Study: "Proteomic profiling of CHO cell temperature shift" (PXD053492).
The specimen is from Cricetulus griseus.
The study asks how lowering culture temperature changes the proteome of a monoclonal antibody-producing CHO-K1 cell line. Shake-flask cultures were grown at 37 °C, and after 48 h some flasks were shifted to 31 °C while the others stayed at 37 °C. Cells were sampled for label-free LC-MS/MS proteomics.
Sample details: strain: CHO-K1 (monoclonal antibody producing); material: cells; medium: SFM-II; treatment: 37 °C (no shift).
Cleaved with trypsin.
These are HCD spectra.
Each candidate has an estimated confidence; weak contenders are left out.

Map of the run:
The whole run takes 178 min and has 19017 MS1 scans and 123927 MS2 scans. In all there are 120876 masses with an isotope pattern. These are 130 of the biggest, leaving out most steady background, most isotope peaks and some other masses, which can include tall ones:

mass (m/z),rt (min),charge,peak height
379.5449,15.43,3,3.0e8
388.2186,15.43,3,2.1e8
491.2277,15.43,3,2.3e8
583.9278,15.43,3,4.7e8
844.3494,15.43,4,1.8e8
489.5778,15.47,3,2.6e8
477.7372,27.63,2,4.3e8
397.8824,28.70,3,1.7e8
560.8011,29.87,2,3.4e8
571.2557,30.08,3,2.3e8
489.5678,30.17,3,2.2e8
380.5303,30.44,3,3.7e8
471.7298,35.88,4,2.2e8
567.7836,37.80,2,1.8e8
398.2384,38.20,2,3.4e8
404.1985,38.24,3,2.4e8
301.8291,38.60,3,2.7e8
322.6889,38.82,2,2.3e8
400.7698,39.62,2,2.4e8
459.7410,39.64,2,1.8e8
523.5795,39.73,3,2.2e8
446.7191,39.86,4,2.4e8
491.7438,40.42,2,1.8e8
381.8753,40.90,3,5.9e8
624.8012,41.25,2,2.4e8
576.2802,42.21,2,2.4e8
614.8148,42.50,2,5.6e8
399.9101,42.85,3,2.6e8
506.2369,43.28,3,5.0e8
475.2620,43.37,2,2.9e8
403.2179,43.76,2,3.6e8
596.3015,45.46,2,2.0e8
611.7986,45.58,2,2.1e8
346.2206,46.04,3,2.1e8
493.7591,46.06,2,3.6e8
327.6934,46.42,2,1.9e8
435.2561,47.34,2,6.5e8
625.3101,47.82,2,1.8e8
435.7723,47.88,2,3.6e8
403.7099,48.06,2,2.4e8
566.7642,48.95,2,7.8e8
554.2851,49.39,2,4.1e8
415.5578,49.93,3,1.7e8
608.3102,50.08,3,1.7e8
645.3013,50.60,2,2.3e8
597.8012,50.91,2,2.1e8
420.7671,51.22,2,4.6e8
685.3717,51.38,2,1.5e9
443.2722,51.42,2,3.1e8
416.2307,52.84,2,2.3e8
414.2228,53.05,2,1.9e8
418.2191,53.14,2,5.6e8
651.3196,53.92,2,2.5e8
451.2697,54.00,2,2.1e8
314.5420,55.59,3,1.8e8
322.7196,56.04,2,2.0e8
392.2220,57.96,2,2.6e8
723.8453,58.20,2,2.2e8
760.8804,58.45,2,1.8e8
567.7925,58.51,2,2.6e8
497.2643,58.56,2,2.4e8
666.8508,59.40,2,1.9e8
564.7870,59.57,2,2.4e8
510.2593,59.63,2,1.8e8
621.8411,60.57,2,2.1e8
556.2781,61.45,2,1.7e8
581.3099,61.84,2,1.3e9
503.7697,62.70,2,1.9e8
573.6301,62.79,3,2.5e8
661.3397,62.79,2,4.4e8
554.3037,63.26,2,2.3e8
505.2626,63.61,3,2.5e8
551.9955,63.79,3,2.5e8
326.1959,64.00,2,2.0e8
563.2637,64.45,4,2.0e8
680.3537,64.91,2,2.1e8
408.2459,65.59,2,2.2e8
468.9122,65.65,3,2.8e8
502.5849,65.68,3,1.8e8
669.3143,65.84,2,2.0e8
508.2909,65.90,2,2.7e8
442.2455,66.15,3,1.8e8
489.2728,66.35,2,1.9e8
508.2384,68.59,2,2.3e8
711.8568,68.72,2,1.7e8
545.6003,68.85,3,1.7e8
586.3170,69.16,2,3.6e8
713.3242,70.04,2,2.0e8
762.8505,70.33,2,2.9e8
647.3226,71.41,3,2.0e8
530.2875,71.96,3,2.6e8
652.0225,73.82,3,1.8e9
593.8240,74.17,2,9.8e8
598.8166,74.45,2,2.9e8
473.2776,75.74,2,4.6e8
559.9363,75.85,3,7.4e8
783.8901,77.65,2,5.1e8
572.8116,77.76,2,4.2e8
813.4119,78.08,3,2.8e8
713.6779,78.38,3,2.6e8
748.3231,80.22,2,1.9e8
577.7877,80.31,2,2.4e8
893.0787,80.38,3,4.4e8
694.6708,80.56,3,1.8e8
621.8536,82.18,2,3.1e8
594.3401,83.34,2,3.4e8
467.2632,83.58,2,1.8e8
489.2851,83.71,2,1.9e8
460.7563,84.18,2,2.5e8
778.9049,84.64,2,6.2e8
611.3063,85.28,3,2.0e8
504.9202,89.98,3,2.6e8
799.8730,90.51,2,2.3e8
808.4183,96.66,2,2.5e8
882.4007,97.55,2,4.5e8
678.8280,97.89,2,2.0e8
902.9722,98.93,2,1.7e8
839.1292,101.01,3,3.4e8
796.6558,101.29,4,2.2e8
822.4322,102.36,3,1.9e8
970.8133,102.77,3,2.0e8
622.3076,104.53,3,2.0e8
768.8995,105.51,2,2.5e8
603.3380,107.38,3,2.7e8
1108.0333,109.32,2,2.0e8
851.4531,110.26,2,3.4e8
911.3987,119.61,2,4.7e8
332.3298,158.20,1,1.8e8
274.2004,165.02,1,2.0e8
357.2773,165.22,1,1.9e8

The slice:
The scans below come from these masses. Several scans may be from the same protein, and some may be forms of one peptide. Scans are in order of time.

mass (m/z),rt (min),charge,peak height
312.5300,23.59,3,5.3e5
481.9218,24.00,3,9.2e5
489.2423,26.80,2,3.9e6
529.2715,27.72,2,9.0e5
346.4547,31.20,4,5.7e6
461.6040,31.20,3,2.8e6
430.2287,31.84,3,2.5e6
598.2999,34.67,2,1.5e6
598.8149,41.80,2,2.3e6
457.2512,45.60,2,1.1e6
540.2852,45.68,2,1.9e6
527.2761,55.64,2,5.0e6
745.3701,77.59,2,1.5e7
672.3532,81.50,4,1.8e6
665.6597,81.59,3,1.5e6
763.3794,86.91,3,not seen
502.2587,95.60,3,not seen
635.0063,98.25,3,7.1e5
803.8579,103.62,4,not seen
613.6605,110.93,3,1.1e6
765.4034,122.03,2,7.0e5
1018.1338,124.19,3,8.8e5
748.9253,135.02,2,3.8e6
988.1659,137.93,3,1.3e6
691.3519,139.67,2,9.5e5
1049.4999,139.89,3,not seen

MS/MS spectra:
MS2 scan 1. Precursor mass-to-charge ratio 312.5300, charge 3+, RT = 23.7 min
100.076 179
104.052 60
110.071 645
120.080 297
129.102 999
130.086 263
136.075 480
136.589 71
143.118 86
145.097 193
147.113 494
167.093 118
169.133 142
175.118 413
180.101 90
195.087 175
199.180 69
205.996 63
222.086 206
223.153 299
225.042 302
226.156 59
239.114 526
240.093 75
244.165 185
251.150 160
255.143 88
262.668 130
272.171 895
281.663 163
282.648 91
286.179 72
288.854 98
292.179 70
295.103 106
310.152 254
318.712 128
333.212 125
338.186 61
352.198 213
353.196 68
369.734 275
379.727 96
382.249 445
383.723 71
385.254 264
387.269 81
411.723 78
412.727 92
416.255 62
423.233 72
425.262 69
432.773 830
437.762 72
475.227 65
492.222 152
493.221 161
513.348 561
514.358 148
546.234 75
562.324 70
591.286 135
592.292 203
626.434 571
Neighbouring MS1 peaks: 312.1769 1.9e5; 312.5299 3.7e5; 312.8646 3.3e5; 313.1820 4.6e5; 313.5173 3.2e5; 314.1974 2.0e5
Peaks accounted for:
y1 +R: 175.118
y2 +P: 272.171
y2^2+: 136.589
y3 +L: 385.254
y4 +K: 513.348
y5 +I: 626.434
y6^2+ +H: 382.249
y7^2+ +T: 432.773
b3 +ATH: 310.152
b4 +I: 423.233
y2-17: 255.143
a2: 145.097
THI internal: 352.198
immonium H: 110.071
Peptide candidates:
1) ATHIKLPR | high

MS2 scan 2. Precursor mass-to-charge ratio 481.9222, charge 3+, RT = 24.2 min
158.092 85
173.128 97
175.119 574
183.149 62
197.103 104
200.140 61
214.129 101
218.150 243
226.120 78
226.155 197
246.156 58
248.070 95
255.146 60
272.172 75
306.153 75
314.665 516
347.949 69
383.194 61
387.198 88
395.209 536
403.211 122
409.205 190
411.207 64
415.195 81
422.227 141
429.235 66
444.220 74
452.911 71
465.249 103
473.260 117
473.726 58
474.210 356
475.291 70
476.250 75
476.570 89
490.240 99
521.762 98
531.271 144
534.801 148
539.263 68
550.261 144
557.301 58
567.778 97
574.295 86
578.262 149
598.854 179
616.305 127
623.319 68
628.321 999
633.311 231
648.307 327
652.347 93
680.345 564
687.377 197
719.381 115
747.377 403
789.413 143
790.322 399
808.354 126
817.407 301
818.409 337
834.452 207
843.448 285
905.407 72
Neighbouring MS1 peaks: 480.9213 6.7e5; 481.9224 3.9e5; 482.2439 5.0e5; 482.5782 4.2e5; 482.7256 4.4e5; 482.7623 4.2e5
Peaks accounted for:
y1 +R: 175.119
y2 +A: 246.156
y5 +C[+57.0215]NL: 633.311
y7 +PI: 843.448
y7^2+: 422.227
y9^2+ +PK: 534.801
y10^2+ +K: 598.854
y11^3+ +C[+57.0215]: 452.911
b2 +SC[+57.0215]: 248.070
y1-17: 158.092
b6-18: 680.345
parent-17^3+: 476.250
Peptide candidates:
1) SC[+57.0215]KPKPIC[+57.0215]NLAR | high
Another precursor seems to contribute: GRPGPSAGHPQMPR (3+, m/z 482.24): b2 214.129, y2 272.172, y3 403.211, y4 531.271, y5 628.321, b9 817.407

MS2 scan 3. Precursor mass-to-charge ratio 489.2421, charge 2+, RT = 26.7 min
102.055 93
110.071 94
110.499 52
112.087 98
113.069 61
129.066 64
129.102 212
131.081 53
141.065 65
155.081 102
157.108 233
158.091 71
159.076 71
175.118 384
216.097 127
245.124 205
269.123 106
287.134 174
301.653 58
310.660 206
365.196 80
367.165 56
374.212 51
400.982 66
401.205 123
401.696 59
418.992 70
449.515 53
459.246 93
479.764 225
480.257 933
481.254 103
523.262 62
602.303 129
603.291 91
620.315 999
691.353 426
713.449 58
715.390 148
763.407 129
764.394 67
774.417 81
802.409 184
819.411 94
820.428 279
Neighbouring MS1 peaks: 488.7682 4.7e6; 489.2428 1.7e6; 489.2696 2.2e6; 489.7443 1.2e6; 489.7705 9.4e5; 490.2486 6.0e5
Peaks accounted for:
y1 +R: 175.118
y4 +SNF: 523.262
y5 +P: 620.315
y5^2+: 310.660
y6 +A: 691.353
y7 +Q: 819.411
b2 +AS: 159.076
b3 +Q: 287.134
y1-18: 157.108
y1-17: 158.091
y5-18: 602.303
y5-17: 603.291
y5-18^2+: 301.653
y7-18^2+: 401.205
y7-17^2+: 401.696
b2-18: 141.065
b3-18: 269.123
a2: 131.081
SQ internal: 216.097
immonium R-17: 112.087
Peptide candidates:
1) ASQAPSNFR | high

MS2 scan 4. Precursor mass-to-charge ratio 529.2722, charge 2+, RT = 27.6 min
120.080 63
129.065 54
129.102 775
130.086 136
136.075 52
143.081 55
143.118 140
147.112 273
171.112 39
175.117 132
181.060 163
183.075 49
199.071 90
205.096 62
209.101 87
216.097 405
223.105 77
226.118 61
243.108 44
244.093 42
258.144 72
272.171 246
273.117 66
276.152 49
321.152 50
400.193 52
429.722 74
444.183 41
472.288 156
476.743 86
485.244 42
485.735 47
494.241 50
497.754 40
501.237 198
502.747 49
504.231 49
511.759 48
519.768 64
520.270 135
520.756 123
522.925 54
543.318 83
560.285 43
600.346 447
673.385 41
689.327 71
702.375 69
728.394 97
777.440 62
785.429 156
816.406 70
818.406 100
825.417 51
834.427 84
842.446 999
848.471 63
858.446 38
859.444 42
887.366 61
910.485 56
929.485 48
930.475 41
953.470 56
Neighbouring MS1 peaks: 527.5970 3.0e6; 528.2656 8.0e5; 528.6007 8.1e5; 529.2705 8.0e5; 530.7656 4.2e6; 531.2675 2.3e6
Peaks accounted for:
y1 +R: 175.117
y2 +P: 272.171
y4 +SL: 472.288
y5 +A: 543.318
y6 +G: 600.346
y7 +Q: 728.394
y8 +G: 785.429
y9 +G: 842.446
b2 +SQ: 216.097
b3 +G: 273.117
y9-17: 825.417
y10-17: 953.470
y10-18^2+: 476.743
b2-17: 199.071
parent-18^2+: 520.270
parent-17^2+: 520.756
GA internal: 129.065
QGG internal: 243.108
Peptide candidates:
1) SQGGQGASLPR | high

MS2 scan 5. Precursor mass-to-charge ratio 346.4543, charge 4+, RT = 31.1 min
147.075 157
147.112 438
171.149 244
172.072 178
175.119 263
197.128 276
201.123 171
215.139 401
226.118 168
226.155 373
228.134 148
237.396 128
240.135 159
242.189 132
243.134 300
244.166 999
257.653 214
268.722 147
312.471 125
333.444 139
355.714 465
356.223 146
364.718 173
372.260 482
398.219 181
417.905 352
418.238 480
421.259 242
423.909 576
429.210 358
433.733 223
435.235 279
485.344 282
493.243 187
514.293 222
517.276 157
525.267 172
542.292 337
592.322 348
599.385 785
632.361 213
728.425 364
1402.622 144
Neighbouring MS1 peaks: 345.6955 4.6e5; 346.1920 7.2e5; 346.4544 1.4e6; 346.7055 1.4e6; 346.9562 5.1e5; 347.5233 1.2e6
Peaks accounted for:
y1 +K: 147.112
y2 +P: 244.166
y3 +K: 372.260
y4 +I: 485.344
y5 +N: 599.385
y6 +E: 728.425
y6^2+: 364.718
y7^2+ +L: 421.259
y9^2+ +GE: 514.293
y11^3+ +KN: 423.909
b2 +LK: 242.189
b5 +NGE: 542.292
y2-18: 226.155
y6-18^2+: 355.714
b5-17: 525.267
NG internal: 172.072
EL-28 internal: 215.139
NI internal: 228.134
EL internal: 243.134
KNGE internal: 429.210
Peptide candidates:
1) LKNGELENIKPK | high

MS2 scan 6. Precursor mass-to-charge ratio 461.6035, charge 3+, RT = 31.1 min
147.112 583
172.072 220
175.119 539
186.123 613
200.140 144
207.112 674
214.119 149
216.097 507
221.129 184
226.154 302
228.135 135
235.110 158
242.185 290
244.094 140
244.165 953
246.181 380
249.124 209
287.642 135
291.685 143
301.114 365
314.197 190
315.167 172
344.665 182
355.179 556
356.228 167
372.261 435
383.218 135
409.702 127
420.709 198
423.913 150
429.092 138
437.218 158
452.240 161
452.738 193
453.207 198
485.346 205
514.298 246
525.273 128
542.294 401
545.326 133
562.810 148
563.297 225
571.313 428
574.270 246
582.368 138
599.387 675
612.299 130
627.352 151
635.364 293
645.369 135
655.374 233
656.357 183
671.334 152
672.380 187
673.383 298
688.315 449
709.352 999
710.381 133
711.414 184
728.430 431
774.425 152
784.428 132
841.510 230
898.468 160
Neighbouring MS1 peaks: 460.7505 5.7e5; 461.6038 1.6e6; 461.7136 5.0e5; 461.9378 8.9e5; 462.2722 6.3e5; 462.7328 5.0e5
Same neutral mass as scan 5, in a different charge state and at about the same time. Recurring here: that scan's y1, y2, y3, y4, y5, y6, y9^2+ and y11^3+.
Peaks accounted for:
y1 +K: 147.112
y2 +P: 244.165
y3 +K: 372.261
y4 +I: 485.346
y5 +N: 599.387
y6 +E: 728.430
y7 +L: 841.510
y9^2+ +GE: 514.298
y10^2+ +N: 571.313
y11^2+ +K: 635.364
y11^3+: 423.913
b2 +LK: 242.185
b3 +N: 356.228
b5 +GE: 542.294
b6 +L: 655.374
b7 +E: 784.428
b8 +N: 898.468
y2-18: 226.154
y5-17: 582.368
y5-17^2+: 291.685
y6-17: 711.414
y10-17^2+: 562.810
b5-17: 525.273
NGE internal: 301.114
Peptide candidates:
1) LKNGELENIKPK | high

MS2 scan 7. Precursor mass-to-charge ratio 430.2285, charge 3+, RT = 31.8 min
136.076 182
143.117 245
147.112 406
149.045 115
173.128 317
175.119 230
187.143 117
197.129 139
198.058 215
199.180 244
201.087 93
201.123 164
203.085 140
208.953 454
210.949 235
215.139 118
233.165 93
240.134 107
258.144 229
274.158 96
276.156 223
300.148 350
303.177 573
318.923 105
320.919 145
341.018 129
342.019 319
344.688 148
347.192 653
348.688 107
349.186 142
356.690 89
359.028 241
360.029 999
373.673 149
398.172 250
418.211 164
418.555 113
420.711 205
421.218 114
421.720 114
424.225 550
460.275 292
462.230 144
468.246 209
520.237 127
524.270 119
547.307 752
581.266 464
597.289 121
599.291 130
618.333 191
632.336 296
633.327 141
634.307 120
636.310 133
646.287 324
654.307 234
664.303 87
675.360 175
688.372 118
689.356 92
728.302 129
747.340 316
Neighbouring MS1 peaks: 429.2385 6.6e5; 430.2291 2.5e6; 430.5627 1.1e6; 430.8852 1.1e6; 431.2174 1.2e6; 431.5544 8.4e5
Peaks accounted for:
y1 +K: 147.112
y2 +E: 276.156
y3 +A: 347.192
y4 +L: 460.275
y5 +S: 547.307
y5^2+: 274.158
y7 +GA: 675.360
y10^2+ +KDE: 524.270
y2-18: 258.144
b4-17: 468.246
b5-17: 597.289
b6-17: 654.307
parent-18^3+: 424.225
Peptide candidates:
1) QLKDEGASLAEK | high

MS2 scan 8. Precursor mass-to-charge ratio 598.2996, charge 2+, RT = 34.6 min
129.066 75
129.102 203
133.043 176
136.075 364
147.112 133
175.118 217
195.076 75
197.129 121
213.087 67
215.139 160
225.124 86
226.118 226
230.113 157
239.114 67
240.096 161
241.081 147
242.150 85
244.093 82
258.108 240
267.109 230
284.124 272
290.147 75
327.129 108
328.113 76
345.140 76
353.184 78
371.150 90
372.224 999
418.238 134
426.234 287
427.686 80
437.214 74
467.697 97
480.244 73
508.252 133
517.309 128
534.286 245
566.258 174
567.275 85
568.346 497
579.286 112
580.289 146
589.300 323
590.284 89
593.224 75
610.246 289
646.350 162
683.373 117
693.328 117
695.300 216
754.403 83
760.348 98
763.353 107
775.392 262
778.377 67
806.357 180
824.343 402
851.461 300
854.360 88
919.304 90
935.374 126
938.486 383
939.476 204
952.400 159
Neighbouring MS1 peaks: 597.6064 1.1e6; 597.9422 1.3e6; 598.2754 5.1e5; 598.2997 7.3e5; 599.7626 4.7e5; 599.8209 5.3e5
Peaks accounted for:
y1 +K: 147.112
y3 +PQ: 372.224
y5 +PV: 568.346
y6 +D: 683.373
y7 +A: 754.403
y8 +P: 851.461
y8^2+: 426.234
y9 +S: 938.486
b2 +QE: 258.108
b3 +S: 345.140
y1-18: 129.102
b2-18: 240.096
b2-17: 241.081
b3-18: 327.129
b3-17: 328.113
b6-18: 610.246
a2: 230.113
parent-18^2+: 589.300
PV internal: 197.129
DP internal: 213.087
PQ internal: 226.118
PAD internal: 284.124
PADPV internal: 480.244
Peptide candidates:
1) QESPADPVPQK | high
Another precursor seems to contribute: HELQANC[+57.0215]YEEVKDR (3+, m/z 597.61): y1 175.118, b2 267.109, y2 290.147, y3 418.238, b4 508.252, y4 517.309, b5 579.286, y5 646.350, b6 693.328, y6 775.392

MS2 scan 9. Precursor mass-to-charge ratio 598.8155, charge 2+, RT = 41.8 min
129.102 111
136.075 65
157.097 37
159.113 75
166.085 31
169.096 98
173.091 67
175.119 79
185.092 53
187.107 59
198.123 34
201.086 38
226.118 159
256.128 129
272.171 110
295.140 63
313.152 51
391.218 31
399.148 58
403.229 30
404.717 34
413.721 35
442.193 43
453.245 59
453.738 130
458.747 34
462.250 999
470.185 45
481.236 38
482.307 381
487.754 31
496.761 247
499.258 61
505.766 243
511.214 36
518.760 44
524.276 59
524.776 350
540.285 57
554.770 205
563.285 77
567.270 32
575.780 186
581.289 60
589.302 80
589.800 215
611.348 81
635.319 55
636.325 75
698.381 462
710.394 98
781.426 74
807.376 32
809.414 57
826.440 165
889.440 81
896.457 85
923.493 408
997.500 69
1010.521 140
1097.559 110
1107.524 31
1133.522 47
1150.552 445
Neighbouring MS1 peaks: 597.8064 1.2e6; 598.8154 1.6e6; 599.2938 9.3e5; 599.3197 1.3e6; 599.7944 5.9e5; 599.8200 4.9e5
Peaks accounted for:
y1 +R: 175.119
y2 +P: 272.171
y4 +PL: 482.307
y5 +E: 611.348
y6 +S: 698.381
y7 +Q: 826.440
y7^2+: 413.721
y8 +P: 923.493
y8^2+: 462.250
y9 +S: 1010.521
y9^2+: 505.766
y10 +S: 1097.559
b2 +VS: 187.107
y7-17: 809.414
y7-18^2+: 404.717
y8-18^2+: 453.245
y8-17^2+: 453.738
y9-18^2+: 496.761
b2-18: 169.096
b3-18: 256.128
b5-18: 481.236
a2: 159.113
SP-28 internal: 157.097
SP internal: 185.092
PQ-28 internal: 198.123
PQ internal: 226.118
SPQ-18 internal: 295.140
SPQ internal: 313.152
PQSE internal: 442.193
Peptide candidates:
1) VSSPQSEPLPR | high

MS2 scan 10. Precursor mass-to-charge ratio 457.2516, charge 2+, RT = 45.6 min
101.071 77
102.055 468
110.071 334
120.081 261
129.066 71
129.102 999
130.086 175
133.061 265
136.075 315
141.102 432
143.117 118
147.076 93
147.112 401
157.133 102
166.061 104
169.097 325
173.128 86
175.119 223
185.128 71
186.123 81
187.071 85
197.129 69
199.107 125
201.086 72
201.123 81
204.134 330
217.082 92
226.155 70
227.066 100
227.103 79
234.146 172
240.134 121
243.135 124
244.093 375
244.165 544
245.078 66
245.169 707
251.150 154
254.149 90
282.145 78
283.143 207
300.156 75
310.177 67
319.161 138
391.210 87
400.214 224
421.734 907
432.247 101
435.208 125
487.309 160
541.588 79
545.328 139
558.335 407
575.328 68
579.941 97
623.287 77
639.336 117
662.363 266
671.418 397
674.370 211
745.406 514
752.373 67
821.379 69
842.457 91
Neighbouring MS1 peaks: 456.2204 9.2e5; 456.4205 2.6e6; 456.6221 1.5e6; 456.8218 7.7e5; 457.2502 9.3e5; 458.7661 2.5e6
Peaks accounted for:
y1 +K: 147.112
y2 +G: 204.134
y3 +N[+0.9840]: 319.161
y4 +L: 432.247
y5 +I: 545.328
y6 +E: 674.370
y7 +A: 745.406
y8 +P: 842.457
y8^2+: 421.734
b2 +AP: 169.097
b3 +A: 240.134
y1-18: 129.102
y1-17: 130.086
y2-18: 186.123
a2: 141.102
PAEILN[+0.9840] internal: 639.336
immonium E: 102.055
Peptide candidates:
1) APAEILN[+0.9840]GK | high

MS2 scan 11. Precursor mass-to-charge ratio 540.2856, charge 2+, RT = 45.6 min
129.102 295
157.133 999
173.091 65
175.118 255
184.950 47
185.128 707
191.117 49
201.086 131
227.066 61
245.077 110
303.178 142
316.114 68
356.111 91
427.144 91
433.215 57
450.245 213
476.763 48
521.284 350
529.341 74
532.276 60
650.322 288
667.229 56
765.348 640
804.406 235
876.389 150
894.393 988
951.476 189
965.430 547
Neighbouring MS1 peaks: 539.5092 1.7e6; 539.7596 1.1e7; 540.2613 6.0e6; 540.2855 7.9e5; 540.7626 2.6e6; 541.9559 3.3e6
Peaks accounted for:
y1 +R: 175.118
y4 +IQI: 529.341
y6 +C[+57.0215]D: 804.406
y7 +F: 951.476
Peptide candidates:
1) KFC[+57.0215]DIQIR | fairly high
Another precursor seems to contribute: LAEDEAFQR (2+, m/z 539.76): b2 185.128, y2 303.178, y3 450.245, y4 521.284, y5 650.322, y6 765.348, y7 894.393, y8 965.430

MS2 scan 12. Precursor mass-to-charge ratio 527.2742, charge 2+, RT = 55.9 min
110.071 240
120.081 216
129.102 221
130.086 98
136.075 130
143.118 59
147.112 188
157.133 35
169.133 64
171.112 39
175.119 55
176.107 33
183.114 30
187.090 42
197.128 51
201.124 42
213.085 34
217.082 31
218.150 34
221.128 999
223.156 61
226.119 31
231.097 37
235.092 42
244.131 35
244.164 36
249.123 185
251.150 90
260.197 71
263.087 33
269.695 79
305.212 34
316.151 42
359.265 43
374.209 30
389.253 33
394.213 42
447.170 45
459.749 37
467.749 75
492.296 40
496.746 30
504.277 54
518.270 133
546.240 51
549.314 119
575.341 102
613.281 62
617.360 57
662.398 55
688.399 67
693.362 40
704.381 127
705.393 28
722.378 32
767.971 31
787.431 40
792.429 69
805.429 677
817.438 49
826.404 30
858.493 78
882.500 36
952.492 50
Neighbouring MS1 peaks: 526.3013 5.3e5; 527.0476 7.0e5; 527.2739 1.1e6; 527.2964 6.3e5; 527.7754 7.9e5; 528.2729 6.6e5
Peaks accounted for:
y1 +K: 147.112
y2 +L: 260.197
y3 +V: 359.265
y5 +SE: 575.341
y6 +E: 704.381
y7 +T: 805.429
y8 +F: 952.492
b2 +TF: 249.123
y1-18: 129.102
y1-17: 130.086
y7-18^2+: 394.213
y8-18^2+: 467.749
a2: 221.128
parent-18^2+: 518.270
TE-18 internal: 213.085
ES internal: 217.082
TE internal: 231.097
SEV internal: 316.151
TESE internal: 447.170
immonium F: 120.081
Peptide candidates:
1) TFTESEVLK | high
Another precursor seems to contribute: HLAGLGLTEAIDKNK (3+, m/z 527.30): b2 251.150, y4 504.277, b6 549.314, y5 617.360, b7 662.398, y6 688.399, y7 817.438

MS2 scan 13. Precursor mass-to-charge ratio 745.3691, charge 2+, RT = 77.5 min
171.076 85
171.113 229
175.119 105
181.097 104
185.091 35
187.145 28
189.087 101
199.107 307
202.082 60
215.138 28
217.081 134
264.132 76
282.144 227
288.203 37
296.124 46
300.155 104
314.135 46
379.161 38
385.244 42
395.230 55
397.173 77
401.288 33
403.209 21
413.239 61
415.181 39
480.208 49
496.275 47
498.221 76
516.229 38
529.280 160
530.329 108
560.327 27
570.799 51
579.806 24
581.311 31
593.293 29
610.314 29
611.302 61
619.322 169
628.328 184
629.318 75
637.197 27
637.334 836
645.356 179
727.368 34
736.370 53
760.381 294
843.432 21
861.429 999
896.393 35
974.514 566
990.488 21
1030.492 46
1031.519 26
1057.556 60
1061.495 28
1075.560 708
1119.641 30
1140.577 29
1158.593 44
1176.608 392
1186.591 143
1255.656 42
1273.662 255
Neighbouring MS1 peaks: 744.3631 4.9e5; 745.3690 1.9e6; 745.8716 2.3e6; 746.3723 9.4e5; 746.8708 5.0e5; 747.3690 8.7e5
Peaks accounted for:
y1 +R: 175.119
y2 +I: 288.203
y3 +I: 401.288
y4 +E: 530.329
y5 +D: 645.356
y6 +D: 760.381
y7 +T: 861.429
y8 +L: 974.514
y9 +T: 1075.560
y10 +T: 1176.608
y11 +P: 1273.662
y11^2+: 637.334
b2 +TD: 217.081
b3 +P: 314.135
b4 +T: 415.181
b5 +T: 516.229
b6 +L: 629.318
y5-17: 628.328
y9-18: 1057.556
y9-18^2+: 529.280
y10-18: 1158.593
y10-18^2+: 579.806
y11-18: 1255.656
b3-18: 296.124
b4-18: 397.173
b5-18: 498.221
b6-18: 611.302
a2: 189.087
parent-18^2+: 736.370
PT-28 internal: 171.113
PT-18 internal: 181.097
TL-28 internal: 187.145
PT internal: 199.107
TL internal: 215.138
PTT-18 internal: 282.144
PTT internal: 300.155
PTTL internal: 413.239
Peptide candidates:
1) TDPTTLTDDEIIR | high

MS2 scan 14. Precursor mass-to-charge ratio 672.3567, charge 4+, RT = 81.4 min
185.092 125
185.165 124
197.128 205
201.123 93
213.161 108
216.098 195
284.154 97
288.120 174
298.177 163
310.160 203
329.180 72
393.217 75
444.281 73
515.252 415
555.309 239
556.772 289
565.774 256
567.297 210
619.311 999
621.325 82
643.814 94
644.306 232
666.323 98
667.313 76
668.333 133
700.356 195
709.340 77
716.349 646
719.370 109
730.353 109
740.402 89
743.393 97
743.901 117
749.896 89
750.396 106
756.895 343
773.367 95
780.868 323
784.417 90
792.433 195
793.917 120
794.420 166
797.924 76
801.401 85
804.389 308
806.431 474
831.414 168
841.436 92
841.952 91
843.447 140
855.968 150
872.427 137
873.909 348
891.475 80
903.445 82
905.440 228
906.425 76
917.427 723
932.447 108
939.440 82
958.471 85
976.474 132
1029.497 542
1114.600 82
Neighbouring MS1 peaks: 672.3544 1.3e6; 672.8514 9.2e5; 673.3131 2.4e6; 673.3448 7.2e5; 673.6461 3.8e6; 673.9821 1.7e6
Peaks accounted for:
y3 +M[+15.9949]VK: 393.217
y5 +PE: 619.311
y5^2+: 310.160
y7 +GQ: 804.389
y8 +T: 905.440
y9 +A: 976.474
b3 +TAD: 288.120
b7: 773.367
b8 +V: 872.427
b12^2+: 643.814
b13^2+ +I: 700.356
b14^2+ +L: 756.895
b15^2+ +V: 806.431
b16^2+ +V: 855.968
b17^2+ +A: 891.475
y5-64: 555.309
y6-17: 730.353
y8-64: 841.436
y9-18: 958.471
y14-17^2+: 749.896
y16-18^2+: 841.952
b15-17^2+: 797.924
VATG internal: 329.180
y14-17^2+ iso1: 750.396
Peptide candidates:
1) TADLDKEVNKGDILVVATGQPEM[+15.9949]VK | fairly high

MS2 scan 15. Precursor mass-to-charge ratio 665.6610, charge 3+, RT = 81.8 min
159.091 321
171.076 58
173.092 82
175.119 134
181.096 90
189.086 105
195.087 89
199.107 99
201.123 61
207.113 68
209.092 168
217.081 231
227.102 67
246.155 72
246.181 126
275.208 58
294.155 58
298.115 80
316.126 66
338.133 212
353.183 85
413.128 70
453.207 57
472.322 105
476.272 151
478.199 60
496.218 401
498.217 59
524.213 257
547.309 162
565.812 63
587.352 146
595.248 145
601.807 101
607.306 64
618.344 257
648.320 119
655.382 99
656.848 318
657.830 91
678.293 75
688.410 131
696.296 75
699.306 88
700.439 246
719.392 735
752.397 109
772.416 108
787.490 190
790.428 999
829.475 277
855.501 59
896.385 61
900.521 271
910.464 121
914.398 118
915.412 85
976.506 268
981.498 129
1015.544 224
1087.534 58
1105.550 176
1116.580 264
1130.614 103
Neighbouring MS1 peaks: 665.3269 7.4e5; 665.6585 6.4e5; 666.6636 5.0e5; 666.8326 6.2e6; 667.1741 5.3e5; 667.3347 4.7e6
Peaks accounted for:
y1 +R: 175.119
y2 +A: 246.155
y4 +LI: 472.322
y5 +D: 587.352
y6 +L: 700.439
y7 +E: 829.475
y8 +A: 900.521
y9 +D: 1015.544
y10 +T: 1116.580
y11-18^2+: 607.306
y12-18^2+: 657.830
Peptide candidates:
1) AMNAFKTDTDAELDLIAR | high

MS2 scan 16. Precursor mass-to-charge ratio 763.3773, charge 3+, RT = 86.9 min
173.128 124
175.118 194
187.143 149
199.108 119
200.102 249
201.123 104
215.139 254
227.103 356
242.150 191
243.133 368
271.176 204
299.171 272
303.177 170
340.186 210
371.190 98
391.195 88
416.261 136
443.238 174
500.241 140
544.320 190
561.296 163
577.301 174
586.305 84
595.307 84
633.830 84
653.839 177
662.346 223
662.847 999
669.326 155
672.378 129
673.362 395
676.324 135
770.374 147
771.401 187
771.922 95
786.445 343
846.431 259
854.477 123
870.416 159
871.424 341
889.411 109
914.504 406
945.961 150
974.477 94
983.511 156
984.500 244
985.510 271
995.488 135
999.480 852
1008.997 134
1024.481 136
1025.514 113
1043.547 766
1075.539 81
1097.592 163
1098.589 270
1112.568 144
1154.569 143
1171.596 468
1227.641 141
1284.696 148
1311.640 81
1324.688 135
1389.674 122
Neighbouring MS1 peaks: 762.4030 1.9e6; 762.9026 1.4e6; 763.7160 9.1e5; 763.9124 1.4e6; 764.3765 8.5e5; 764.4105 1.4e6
Peaks accounted for:
y1 +R: 175.118
y4 +PNG: 443.238
y6 +TK: 672.378
y9 +PDD: 999.480
y9^2+: 500.241
y10 +I: 1112.568
y12 +NY: 1389.674
y16^2+: 889.411
y17^2+ +I: 945.961
y18^2+ +V: 995.488
b3 +AGA: 200.102
b4 +V: 299.171
y7-17: 770.374
a4: 271.176
INY internal: 391.195
Peptide candidates:
1) AGAVVIDCGINYIPDDTKPNGR | fairly high

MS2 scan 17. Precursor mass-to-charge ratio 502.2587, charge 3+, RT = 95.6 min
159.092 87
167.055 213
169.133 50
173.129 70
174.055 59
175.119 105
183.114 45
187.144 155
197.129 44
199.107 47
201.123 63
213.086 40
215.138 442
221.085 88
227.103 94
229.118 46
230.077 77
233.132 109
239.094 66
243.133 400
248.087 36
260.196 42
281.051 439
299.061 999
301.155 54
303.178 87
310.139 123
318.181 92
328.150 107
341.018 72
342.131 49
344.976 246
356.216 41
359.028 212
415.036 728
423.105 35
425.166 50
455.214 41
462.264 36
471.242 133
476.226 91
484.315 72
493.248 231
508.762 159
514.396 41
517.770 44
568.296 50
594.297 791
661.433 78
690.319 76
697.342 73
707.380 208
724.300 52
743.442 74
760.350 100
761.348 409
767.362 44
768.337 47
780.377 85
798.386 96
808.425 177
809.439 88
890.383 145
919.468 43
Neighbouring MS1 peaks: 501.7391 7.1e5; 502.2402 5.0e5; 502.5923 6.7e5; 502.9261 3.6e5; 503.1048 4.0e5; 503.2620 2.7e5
Peaks accounted for:
y1 +R: 175.119
y2 +Q: 303.178
y3 +W[+3.9949]: 493.248
y4 +T: 594.297
y5 +I: 707.380
y6 +T: 808.425
y8^2+ +PE: 517.770
b2 +LE: 243.133
b3 +I: 356.216
b4 +D: 471.242
b5 +P: 568.296
b6 +E: 697.342
b7 +T: 798.386
y3-17: 476.226
y7-18: 919.468
y8-18^2+: 508.762
b7-18: 780.377
a2: 215.138
PET-18 internal: 310.139
PET internal: 328.150
DPE internal: 342.131
EIDP internal: 455.214
immonium W: 159.092
Peptide candidates:
1) LEIDPETITW[+3.9949]QR | fairly high

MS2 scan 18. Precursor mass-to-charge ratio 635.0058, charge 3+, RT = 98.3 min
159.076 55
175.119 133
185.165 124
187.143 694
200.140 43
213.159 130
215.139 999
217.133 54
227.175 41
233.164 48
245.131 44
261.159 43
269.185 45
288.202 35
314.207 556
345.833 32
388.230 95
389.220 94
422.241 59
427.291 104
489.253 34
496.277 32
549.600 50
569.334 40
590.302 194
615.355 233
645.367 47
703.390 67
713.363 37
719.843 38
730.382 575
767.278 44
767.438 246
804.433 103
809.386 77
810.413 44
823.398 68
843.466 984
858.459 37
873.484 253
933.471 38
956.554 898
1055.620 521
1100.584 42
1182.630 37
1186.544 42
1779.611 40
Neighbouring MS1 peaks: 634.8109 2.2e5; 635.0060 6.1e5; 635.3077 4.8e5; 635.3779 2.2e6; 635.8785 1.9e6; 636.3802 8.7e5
Peaks accounted for:
y1 +R: 175.119
y3 +WQ: 489.253
y3^2+: 245.131
y4 +T: 590.302
y5 +I: 703.390
y6 +T: 804.433
y7 +E: 933.471
b5: 645.367
b7 +ID: 873.484
b10-18: 1182.630
Peptide candidates:
1) FVRLEIDPETITWQR | fairly high

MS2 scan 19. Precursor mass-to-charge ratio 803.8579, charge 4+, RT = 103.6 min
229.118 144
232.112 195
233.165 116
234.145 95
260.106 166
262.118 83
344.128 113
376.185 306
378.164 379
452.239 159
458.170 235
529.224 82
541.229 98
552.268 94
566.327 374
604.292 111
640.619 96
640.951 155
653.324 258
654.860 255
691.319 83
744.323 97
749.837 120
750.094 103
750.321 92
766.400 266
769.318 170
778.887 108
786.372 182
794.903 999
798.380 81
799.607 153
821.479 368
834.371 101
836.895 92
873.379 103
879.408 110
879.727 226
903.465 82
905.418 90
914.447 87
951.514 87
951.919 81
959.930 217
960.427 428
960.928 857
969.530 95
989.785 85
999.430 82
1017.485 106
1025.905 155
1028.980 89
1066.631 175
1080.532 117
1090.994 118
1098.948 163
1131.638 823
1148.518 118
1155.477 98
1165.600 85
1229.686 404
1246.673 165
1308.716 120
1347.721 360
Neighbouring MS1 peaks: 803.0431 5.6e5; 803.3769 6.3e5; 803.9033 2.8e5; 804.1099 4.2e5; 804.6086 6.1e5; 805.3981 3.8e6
Peaks accounted for:
y6: 552.268
y7 +T: 653.324
y8 +L: 766.400
y9 +H: 903.465
y9^2+: 452.239
y14^2+: 778.887
y24^3+: 879.408
y28^4+: 749.837
b20^2+: 1098.948
b21^2+ +L: 1155.477
parent-17^4+: 799.607
y28^4+ iso1: 750.094
Peptide candidates:
1) TDGGFVHSDGAISC[+57.0215]HDMFDFLHLTGGGYAK | low

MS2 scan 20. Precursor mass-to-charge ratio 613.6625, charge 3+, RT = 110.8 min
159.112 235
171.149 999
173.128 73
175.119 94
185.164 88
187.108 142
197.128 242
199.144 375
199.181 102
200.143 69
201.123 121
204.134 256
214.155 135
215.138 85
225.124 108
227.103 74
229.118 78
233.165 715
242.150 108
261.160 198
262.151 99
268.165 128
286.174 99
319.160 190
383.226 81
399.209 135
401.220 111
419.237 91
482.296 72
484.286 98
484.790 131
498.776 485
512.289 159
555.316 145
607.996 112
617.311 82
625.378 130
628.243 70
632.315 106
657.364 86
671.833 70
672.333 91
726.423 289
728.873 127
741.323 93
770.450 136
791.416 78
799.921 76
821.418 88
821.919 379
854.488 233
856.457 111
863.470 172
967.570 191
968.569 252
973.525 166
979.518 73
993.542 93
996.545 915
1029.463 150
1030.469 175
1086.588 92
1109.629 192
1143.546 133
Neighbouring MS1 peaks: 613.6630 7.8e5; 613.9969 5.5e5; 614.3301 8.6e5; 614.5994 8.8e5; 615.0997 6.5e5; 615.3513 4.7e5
Peaks accounted for:
y1 +R: 175.119
y2 +S: 262.151
y3 +H: 399.209
y4 +L: 512.289
y5 +L: 625.378
y6 +T: 726.423
y7 +Q: 854.488
y8 +L: 967.570
y8^2+: 484.286
b2 +QL: 242.150
y7-17^2+: 419.237
b2-17: 225.124
b5-18: 628.243
b6-18: 741.323
a2: 214.155
parent-17^3+: 607.996
Peptide candidates:
1) QLEDC[+57.0215]LILQTLLHSR | high

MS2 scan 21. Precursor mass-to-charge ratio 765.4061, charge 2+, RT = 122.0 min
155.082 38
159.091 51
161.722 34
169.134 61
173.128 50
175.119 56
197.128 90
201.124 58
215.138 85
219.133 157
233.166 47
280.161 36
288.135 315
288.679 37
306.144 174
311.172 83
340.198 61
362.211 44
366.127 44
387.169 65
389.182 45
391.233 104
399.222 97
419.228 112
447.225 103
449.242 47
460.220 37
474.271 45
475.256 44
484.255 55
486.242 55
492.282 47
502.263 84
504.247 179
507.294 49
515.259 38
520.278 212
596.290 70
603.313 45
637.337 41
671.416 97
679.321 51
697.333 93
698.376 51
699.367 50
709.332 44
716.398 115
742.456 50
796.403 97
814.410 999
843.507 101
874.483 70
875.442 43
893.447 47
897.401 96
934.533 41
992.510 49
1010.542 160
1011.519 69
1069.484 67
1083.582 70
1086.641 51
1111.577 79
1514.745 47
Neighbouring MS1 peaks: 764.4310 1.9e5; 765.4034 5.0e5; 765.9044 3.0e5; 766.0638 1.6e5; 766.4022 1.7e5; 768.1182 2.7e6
Peaks accounted for:
y2 +TV: 219.133
y4 +PM: 447.225
y5 +G: 504.247
y6 +V: 603.313
y9 +PGG: 814.410
y12 +TPV: 1111.577
b3 +ASF: 306.144
b4 +I: 419.228
b5 +T: 520.278
b7 +PV: 716.398
b12: 1083.582
y2-18: 201.124
y5-18: 486.242
y9-18: 796.403
b3-18: 288.135
b5-18: 502.263
a4: 391.233
a5: 492.282
PG internal: 155.082
PV-28 internal: 169.134
PV internal: 197.128
IT internal: 215.138
VPGG internal: 311.172
GPMT internal: 387.169
SFIT internal: 449.242
PVPGGV internal: 507.294
Peptide candidates:
1) ASFITPVPGGVGPMTV | high

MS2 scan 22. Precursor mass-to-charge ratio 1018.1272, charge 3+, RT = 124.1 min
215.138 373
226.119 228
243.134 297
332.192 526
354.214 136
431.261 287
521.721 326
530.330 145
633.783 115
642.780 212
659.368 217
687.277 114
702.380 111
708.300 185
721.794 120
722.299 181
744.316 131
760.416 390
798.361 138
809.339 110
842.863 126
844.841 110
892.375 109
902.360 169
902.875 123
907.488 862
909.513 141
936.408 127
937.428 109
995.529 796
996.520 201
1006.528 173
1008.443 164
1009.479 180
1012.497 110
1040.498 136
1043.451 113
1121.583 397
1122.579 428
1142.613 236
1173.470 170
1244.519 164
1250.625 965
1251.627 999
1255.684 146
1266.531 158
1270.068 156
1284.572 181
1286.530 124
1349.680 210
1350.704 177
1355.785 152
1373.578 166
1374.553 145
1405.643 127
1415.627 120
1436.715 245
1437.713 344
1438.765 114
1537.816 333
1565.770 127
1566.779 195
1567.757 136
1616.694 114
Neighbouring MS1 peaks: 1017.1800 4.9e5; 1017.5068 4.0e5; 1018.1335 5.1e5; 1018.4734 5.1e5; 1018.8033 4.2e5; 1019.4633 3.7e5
Peaks accounted for:
y3 +GQK: 332.192
y4 +V: 431.261
y5 +V: 530.330
y6 +E: 659.368
y7 +T: 760.416
y8 +F: 907.488
y10 +DV: 1121.583
y11 +E: 1250.625
y12 +V: 1349.680
y13 +S: 1436.715
y14 +E: 1565.770
b2 +EL: 243.134
b9: 1040.498
b11 +ED: 1284.572
b11^2+: 642.780
b12 +M: 1415.627
b12^2+: 708.300
b11-18: 1266.531
b11-18^2+: 633.783
b15-18^2+: 842.863
b16-18^2+: 892.375
a2: 215.138
a9: 1012.497
PQ internal: 226.119
PQK internal: 354.214
y10 iso1: 1122.579
y11 iso1: 1251.627
y13 iso1: 1437.713
y14 iso1: 1566.779
Peptide candidates:
1) ELPQKEEGEEDMAESVEDVFTEVVGQK selected as M+1 | medium

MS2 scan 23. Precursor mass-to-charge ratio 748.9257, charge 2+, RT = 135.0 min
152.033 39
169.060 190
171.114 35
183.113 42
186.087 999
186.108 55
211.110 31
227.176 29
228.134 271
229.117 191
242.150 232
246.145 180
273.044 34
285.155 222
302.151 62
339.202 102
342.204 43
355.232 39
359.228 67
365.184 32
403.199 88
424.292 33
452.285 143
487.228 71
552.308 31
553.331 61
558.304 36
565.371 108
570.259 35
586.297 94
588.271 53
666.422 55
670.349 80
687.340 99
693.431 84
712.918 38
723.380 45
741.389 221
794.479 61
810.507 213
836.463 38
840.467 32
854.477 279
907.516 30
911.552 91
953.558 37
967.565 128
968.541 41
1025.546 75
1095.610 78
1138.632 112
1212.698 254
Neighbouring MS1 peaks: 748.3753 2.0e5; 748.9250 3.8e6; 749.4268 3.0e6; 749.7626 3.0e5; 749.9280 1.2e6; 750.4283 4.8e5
Peaks accounted for:
y2 +QV: 246.145
y3 +L: 359.228
y8: 810.507
y9 +T: 911.552
y12 +PGF: 1212.698
b2 +GQ: 186.087
b3 +V: 285.155
b6 +PGF: 586.297
b7 +T: 687.340
b11: 1025.546
b12 +I: 1138.632
y2-18: 228.134
y2-17: 229.117
y3-17: 342.204
b2-17: 169.060
b4-17: 365.184
a6: 558.304
GL internal: 171.114
IL internal: 227.176
LQ internal: 242.150
PGF internal: 302.151
PGLA internal: 339.202
ILQ internal: 355.232
PGFT internal: 403.199
PGLAI internal: 452.285
PGLAIL internal: 565.371
Peptide candidates:
1) GQVPGFTPGLAILQV | high

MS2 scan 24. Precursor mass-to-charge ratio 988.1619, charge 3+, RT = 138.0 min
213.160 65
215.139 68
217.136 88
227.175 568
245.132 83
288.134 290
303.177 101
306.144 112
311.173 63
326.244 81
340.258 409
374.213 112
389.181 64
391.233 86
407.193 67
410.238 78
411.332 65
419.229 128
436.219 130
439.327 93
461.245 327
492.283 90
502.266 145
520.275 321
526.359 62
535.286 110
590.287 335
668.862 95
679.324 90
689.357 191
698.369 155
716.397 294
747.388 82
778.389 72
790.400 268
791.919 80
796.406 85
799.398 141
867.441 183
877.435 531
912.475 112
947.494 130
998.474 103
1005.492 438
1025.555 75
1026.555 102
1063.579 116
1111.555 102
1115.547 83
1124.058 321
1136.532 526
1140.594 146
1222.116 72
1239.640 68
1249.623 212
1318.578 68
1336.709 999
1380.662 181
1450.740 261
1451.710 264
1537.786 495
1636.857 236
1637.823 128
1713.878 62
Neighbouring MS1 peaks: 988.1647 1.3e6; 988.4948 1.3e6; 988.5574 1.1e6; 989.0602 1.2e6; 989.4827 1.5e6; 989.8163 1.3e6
Relative to scan 21, the neutral mass is about 1432.67 Da heavier. The peaks in common include scan 21's b3, b4, b5 and b7.
Peaks accounted for:
y2 +QR: 303.177
y3 +A: 374.213
y4 +S: 461.245
y5 +E: 590.287
y6 +V: 689.357
y7 +T: 790.400
y8 +S: 877.435
y9 +Q: 1005.492
y10 +M: 1136.532
y11 +L: 1249.623
y12 +M: 1380.662
y13 +A: 1451.710
y22^2+: 1124.058
y24^2+ +PV: 1222.116
b3 +ASF: 306.144
b4 +I: 419.229
b5 +T: 520.275
b7 +PV: 716.397
b11: 1026.555
b18: 1713.878
y22-17^2+: 1115.547
b3-18: 288.134
b5-18: 502.266
a4: 391.233
a5: 492.283
IT internal: 215.139
ML-28 internal: 217.136
ML internal: 245.132
VPGG internal: 311.173
Peptide candidates:
1) ASFITPVPGGVGPMTVAMLMQSTVESAQR | high

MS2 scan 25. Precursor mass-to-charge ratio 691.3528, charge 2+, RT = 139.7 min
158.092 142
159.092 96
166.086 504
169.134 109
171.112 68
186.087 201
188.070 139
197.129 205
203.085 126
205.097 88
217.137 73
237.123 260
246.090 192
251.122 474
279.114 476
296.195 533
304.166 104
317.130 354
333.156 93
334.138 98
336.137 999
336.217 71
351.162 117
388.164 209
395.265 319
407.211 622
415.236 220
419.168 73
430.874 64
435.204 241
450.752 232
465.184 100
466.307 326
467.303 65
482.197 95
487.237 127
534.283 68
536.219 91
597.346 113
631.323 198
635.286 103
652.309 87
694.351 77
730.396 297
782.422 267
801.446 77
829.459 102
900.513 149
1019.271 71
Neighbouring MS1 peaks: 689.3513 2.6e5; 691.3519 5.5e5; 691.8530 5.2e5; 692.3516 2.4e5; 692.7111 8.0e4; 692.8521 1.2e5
Peaks accounted for:
y1 +F: 166.086
y2 +A: 237.123
y3 +N: 351.162
y6 +VAM: 652.309
b2 +MF: 279.114
b3 +G: 336.137
b4 +V: 435.204
b6 +PV: 631.323
b7 +V: 730.396
b8 +V: 829.459
b9 +A: 900.513
y3-18: 333.156
y3-17: 334.138
y4-17: 465.184
y5-17: 536.219
y6-17: 635.286
a2: 251.122
a4: 407.211
NA-28 internal: 158.092
VP-28 internal: 169.134
VA internal: 171.112
NA internal: 186.087
VP internal: 197.129
AM internal: 203.085
FG internal: 205.097
MN internal: 246.090
VPV internal: 296.195
FGV internal: 304.166
AMNA internal: 388.164
VPVV internal: 395.265
Peptide candidates:
1) MFGVPVVVAMNAF | high

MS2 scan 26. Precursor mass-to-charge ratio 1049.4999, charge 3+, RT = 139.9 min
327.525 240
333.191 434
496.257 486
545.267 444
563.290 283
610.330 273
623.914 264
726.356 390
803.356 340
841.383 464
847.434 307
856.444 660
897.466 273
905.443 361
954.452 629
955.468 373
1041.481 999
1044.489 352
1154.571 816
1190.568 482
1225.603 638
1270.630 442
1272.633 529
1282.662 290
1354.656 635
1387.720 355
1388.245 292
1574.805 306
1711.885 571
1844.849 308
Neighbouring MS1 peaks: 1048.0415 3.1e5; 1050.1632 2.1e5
Peaks accounted for:
y2 +WK: 333.191
y3 +Y: 496.257
y5 +TE: 726.356
y6 +D: 841.383
y7 +L: 954.452
y8 +S: 1041.481
y9 +L: 1154.571
y10 +A: 1225.603
y11 +E: 1354.656
b5: 563.290
b12: 1190.568
b5-18: 545.267
Peptide candidates:
1) FSQTVLGADAEALTDSWEALSLDTEYWK | fairly high

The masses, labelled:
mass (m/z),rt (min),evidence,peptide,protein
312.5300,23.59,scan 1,ATHIKLPR,"C-1-tetrahydrofolate synthase, cytoplasmic (A0A061HZ51)"
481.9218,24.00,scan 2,SC[+57.0215]KPKPIC[+57.0215]NLAR,"C-1-tetrahydrofolate synthase, cytoplasmic (A0A061HZ51)"
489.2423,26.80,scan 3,ASQAPSNFR,"C-1-tetrahydrofolate synthase, cytoplasmic (A0A061HZ51)"
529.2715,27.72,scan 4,SQGGQGASLPR,Ddx54
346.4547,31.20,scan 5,LKNGELENIKPK,Platelet-activating factor acetylhydrolase IB subunit alpha2 (A0A8C2MHK1)
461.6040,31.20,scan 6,LKNGELENIKPK,Platelet-activating factor acetylhydrolase IB subunit alpha2 (A0A8C2MHK1)
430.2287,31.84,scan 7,QLKDEGASLAEK,Ttc33
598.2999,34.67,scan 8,QESPADPVPQK,Ddx54
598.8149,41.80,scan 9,VSSPQSEPLPR,Rab3gap2
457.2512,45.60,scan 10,APAEILN[+0.9840]GK,"C-1-tetrahydrofolate synthase, cytoplasmic (A0A061HZ51)"
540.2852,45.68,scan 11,KFC[+57.0215]DIQIR,"C-1-tetrahydrofolate synthase, cytoplasmic (A0A061HZ51)"
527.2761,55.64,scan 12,TFTESEVLK,"a variant or close relative of C-1-tetrahydrofolate synthase, cytoplasmic (A0A061HZ51)"
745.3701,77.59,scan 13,TDPTTLTDDEIIR,"C-1-tetrahydrofolate synthase, cytoplasmic (A0A061HZ51)"
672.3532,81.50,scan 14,TADLDKEVNKGDILVVATGQPEM[+15.9949]VK,"C-1-tetrahydrofolate synthase, cytoplasmic (A0A061HZ51)"
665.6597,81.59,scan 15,AMNAFKTDTDAELDLIAR,"C-1-tetrahydrofolate synthase, cytoplasmic (A0A061HZ51)"
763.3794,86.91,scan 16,AGAVVIDCGINYIPDDTKPNGR,"C-1-tetrahydrofolate synthase, cytoplasmic (A0A061HZ51)"
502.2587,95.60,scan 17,LEIDPETITW[+3.9949]QR,"C-1-tetrahydrofolate synthase, cytoplasmic (A0A061HZ51)"
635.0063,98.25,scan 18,FVRLEIDPETITWQR,"C-1-tetrahydrofolate synthase, cytoplasmic (A0A061HZ51)"
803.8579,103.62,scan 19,TDGGFVHSDGAISC[+57.0215]HDMFDFLHLTGGGYAK (uncertain),"Platelet-activating factor acetylhydrolase IB subunit alpha2 (A0A8C2MHK1), if the peptide is right"
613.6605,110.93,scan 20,QLEDC[+57.0215]LILQTLLHSR,Rab3gap2
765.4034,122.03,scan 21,ASFITPVPGGVGPMTV,"C-1-tetrahydrofolate synthase, cytoplasmic (A0A061HZ51)"
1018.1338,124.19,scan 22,ELPQKEEGEEDMAESVEDVFTEVVGQK selected as M+1 (uncertain),"Ddx54, if the peptide is right"
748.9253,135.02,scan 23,GQVPGFTPGLAILQV,"C-1-tetrahydrofolate synthase, cytoplasmic (A0A061HZ51)"
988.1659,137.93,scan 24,ASFITPVPGGVGPMTVAMLMQSTVESAQR,"C-1-tetrahydrofolate synthase, cytoplasmic (A0A061HZ51)"
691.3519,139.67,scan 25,MFGVPVVVAMNAF,"C-1-tetrahydrofolate synthase, cytoplasmic (A0A061HZ51)"
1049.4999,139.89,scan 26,FSQTVLGADAEALTDSWEALSLDTEYWK,Rab3gap2

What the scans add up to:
- Scans 1, 2, 3, 10, 11, 12, 13, 14, 15, 16, 17, 18, 21, 23, 24 and 25: 16 peptides of C-1-tetrahydrofolate synthase, cytoplasmic (H671_5g14786, A0A061HZ51) or of its close relatives.
- Scans 4 and 8: 2 peptides of ATP-dependent RNA helicase DDX54 (Ddx54, A0A9J7FYM8). These scans cover residues 611-621 and 796-806 of its 877 residues. Scan 22 may belong here too.
- Scans 9, 20 and 26: 3 peptides of RAB3 GTPase activating protein subunit 2 (Rab3gap2, A0A8C2LGW3). These scans cover residues 859-886, 891-905 and 913-923 of its 1389 residues.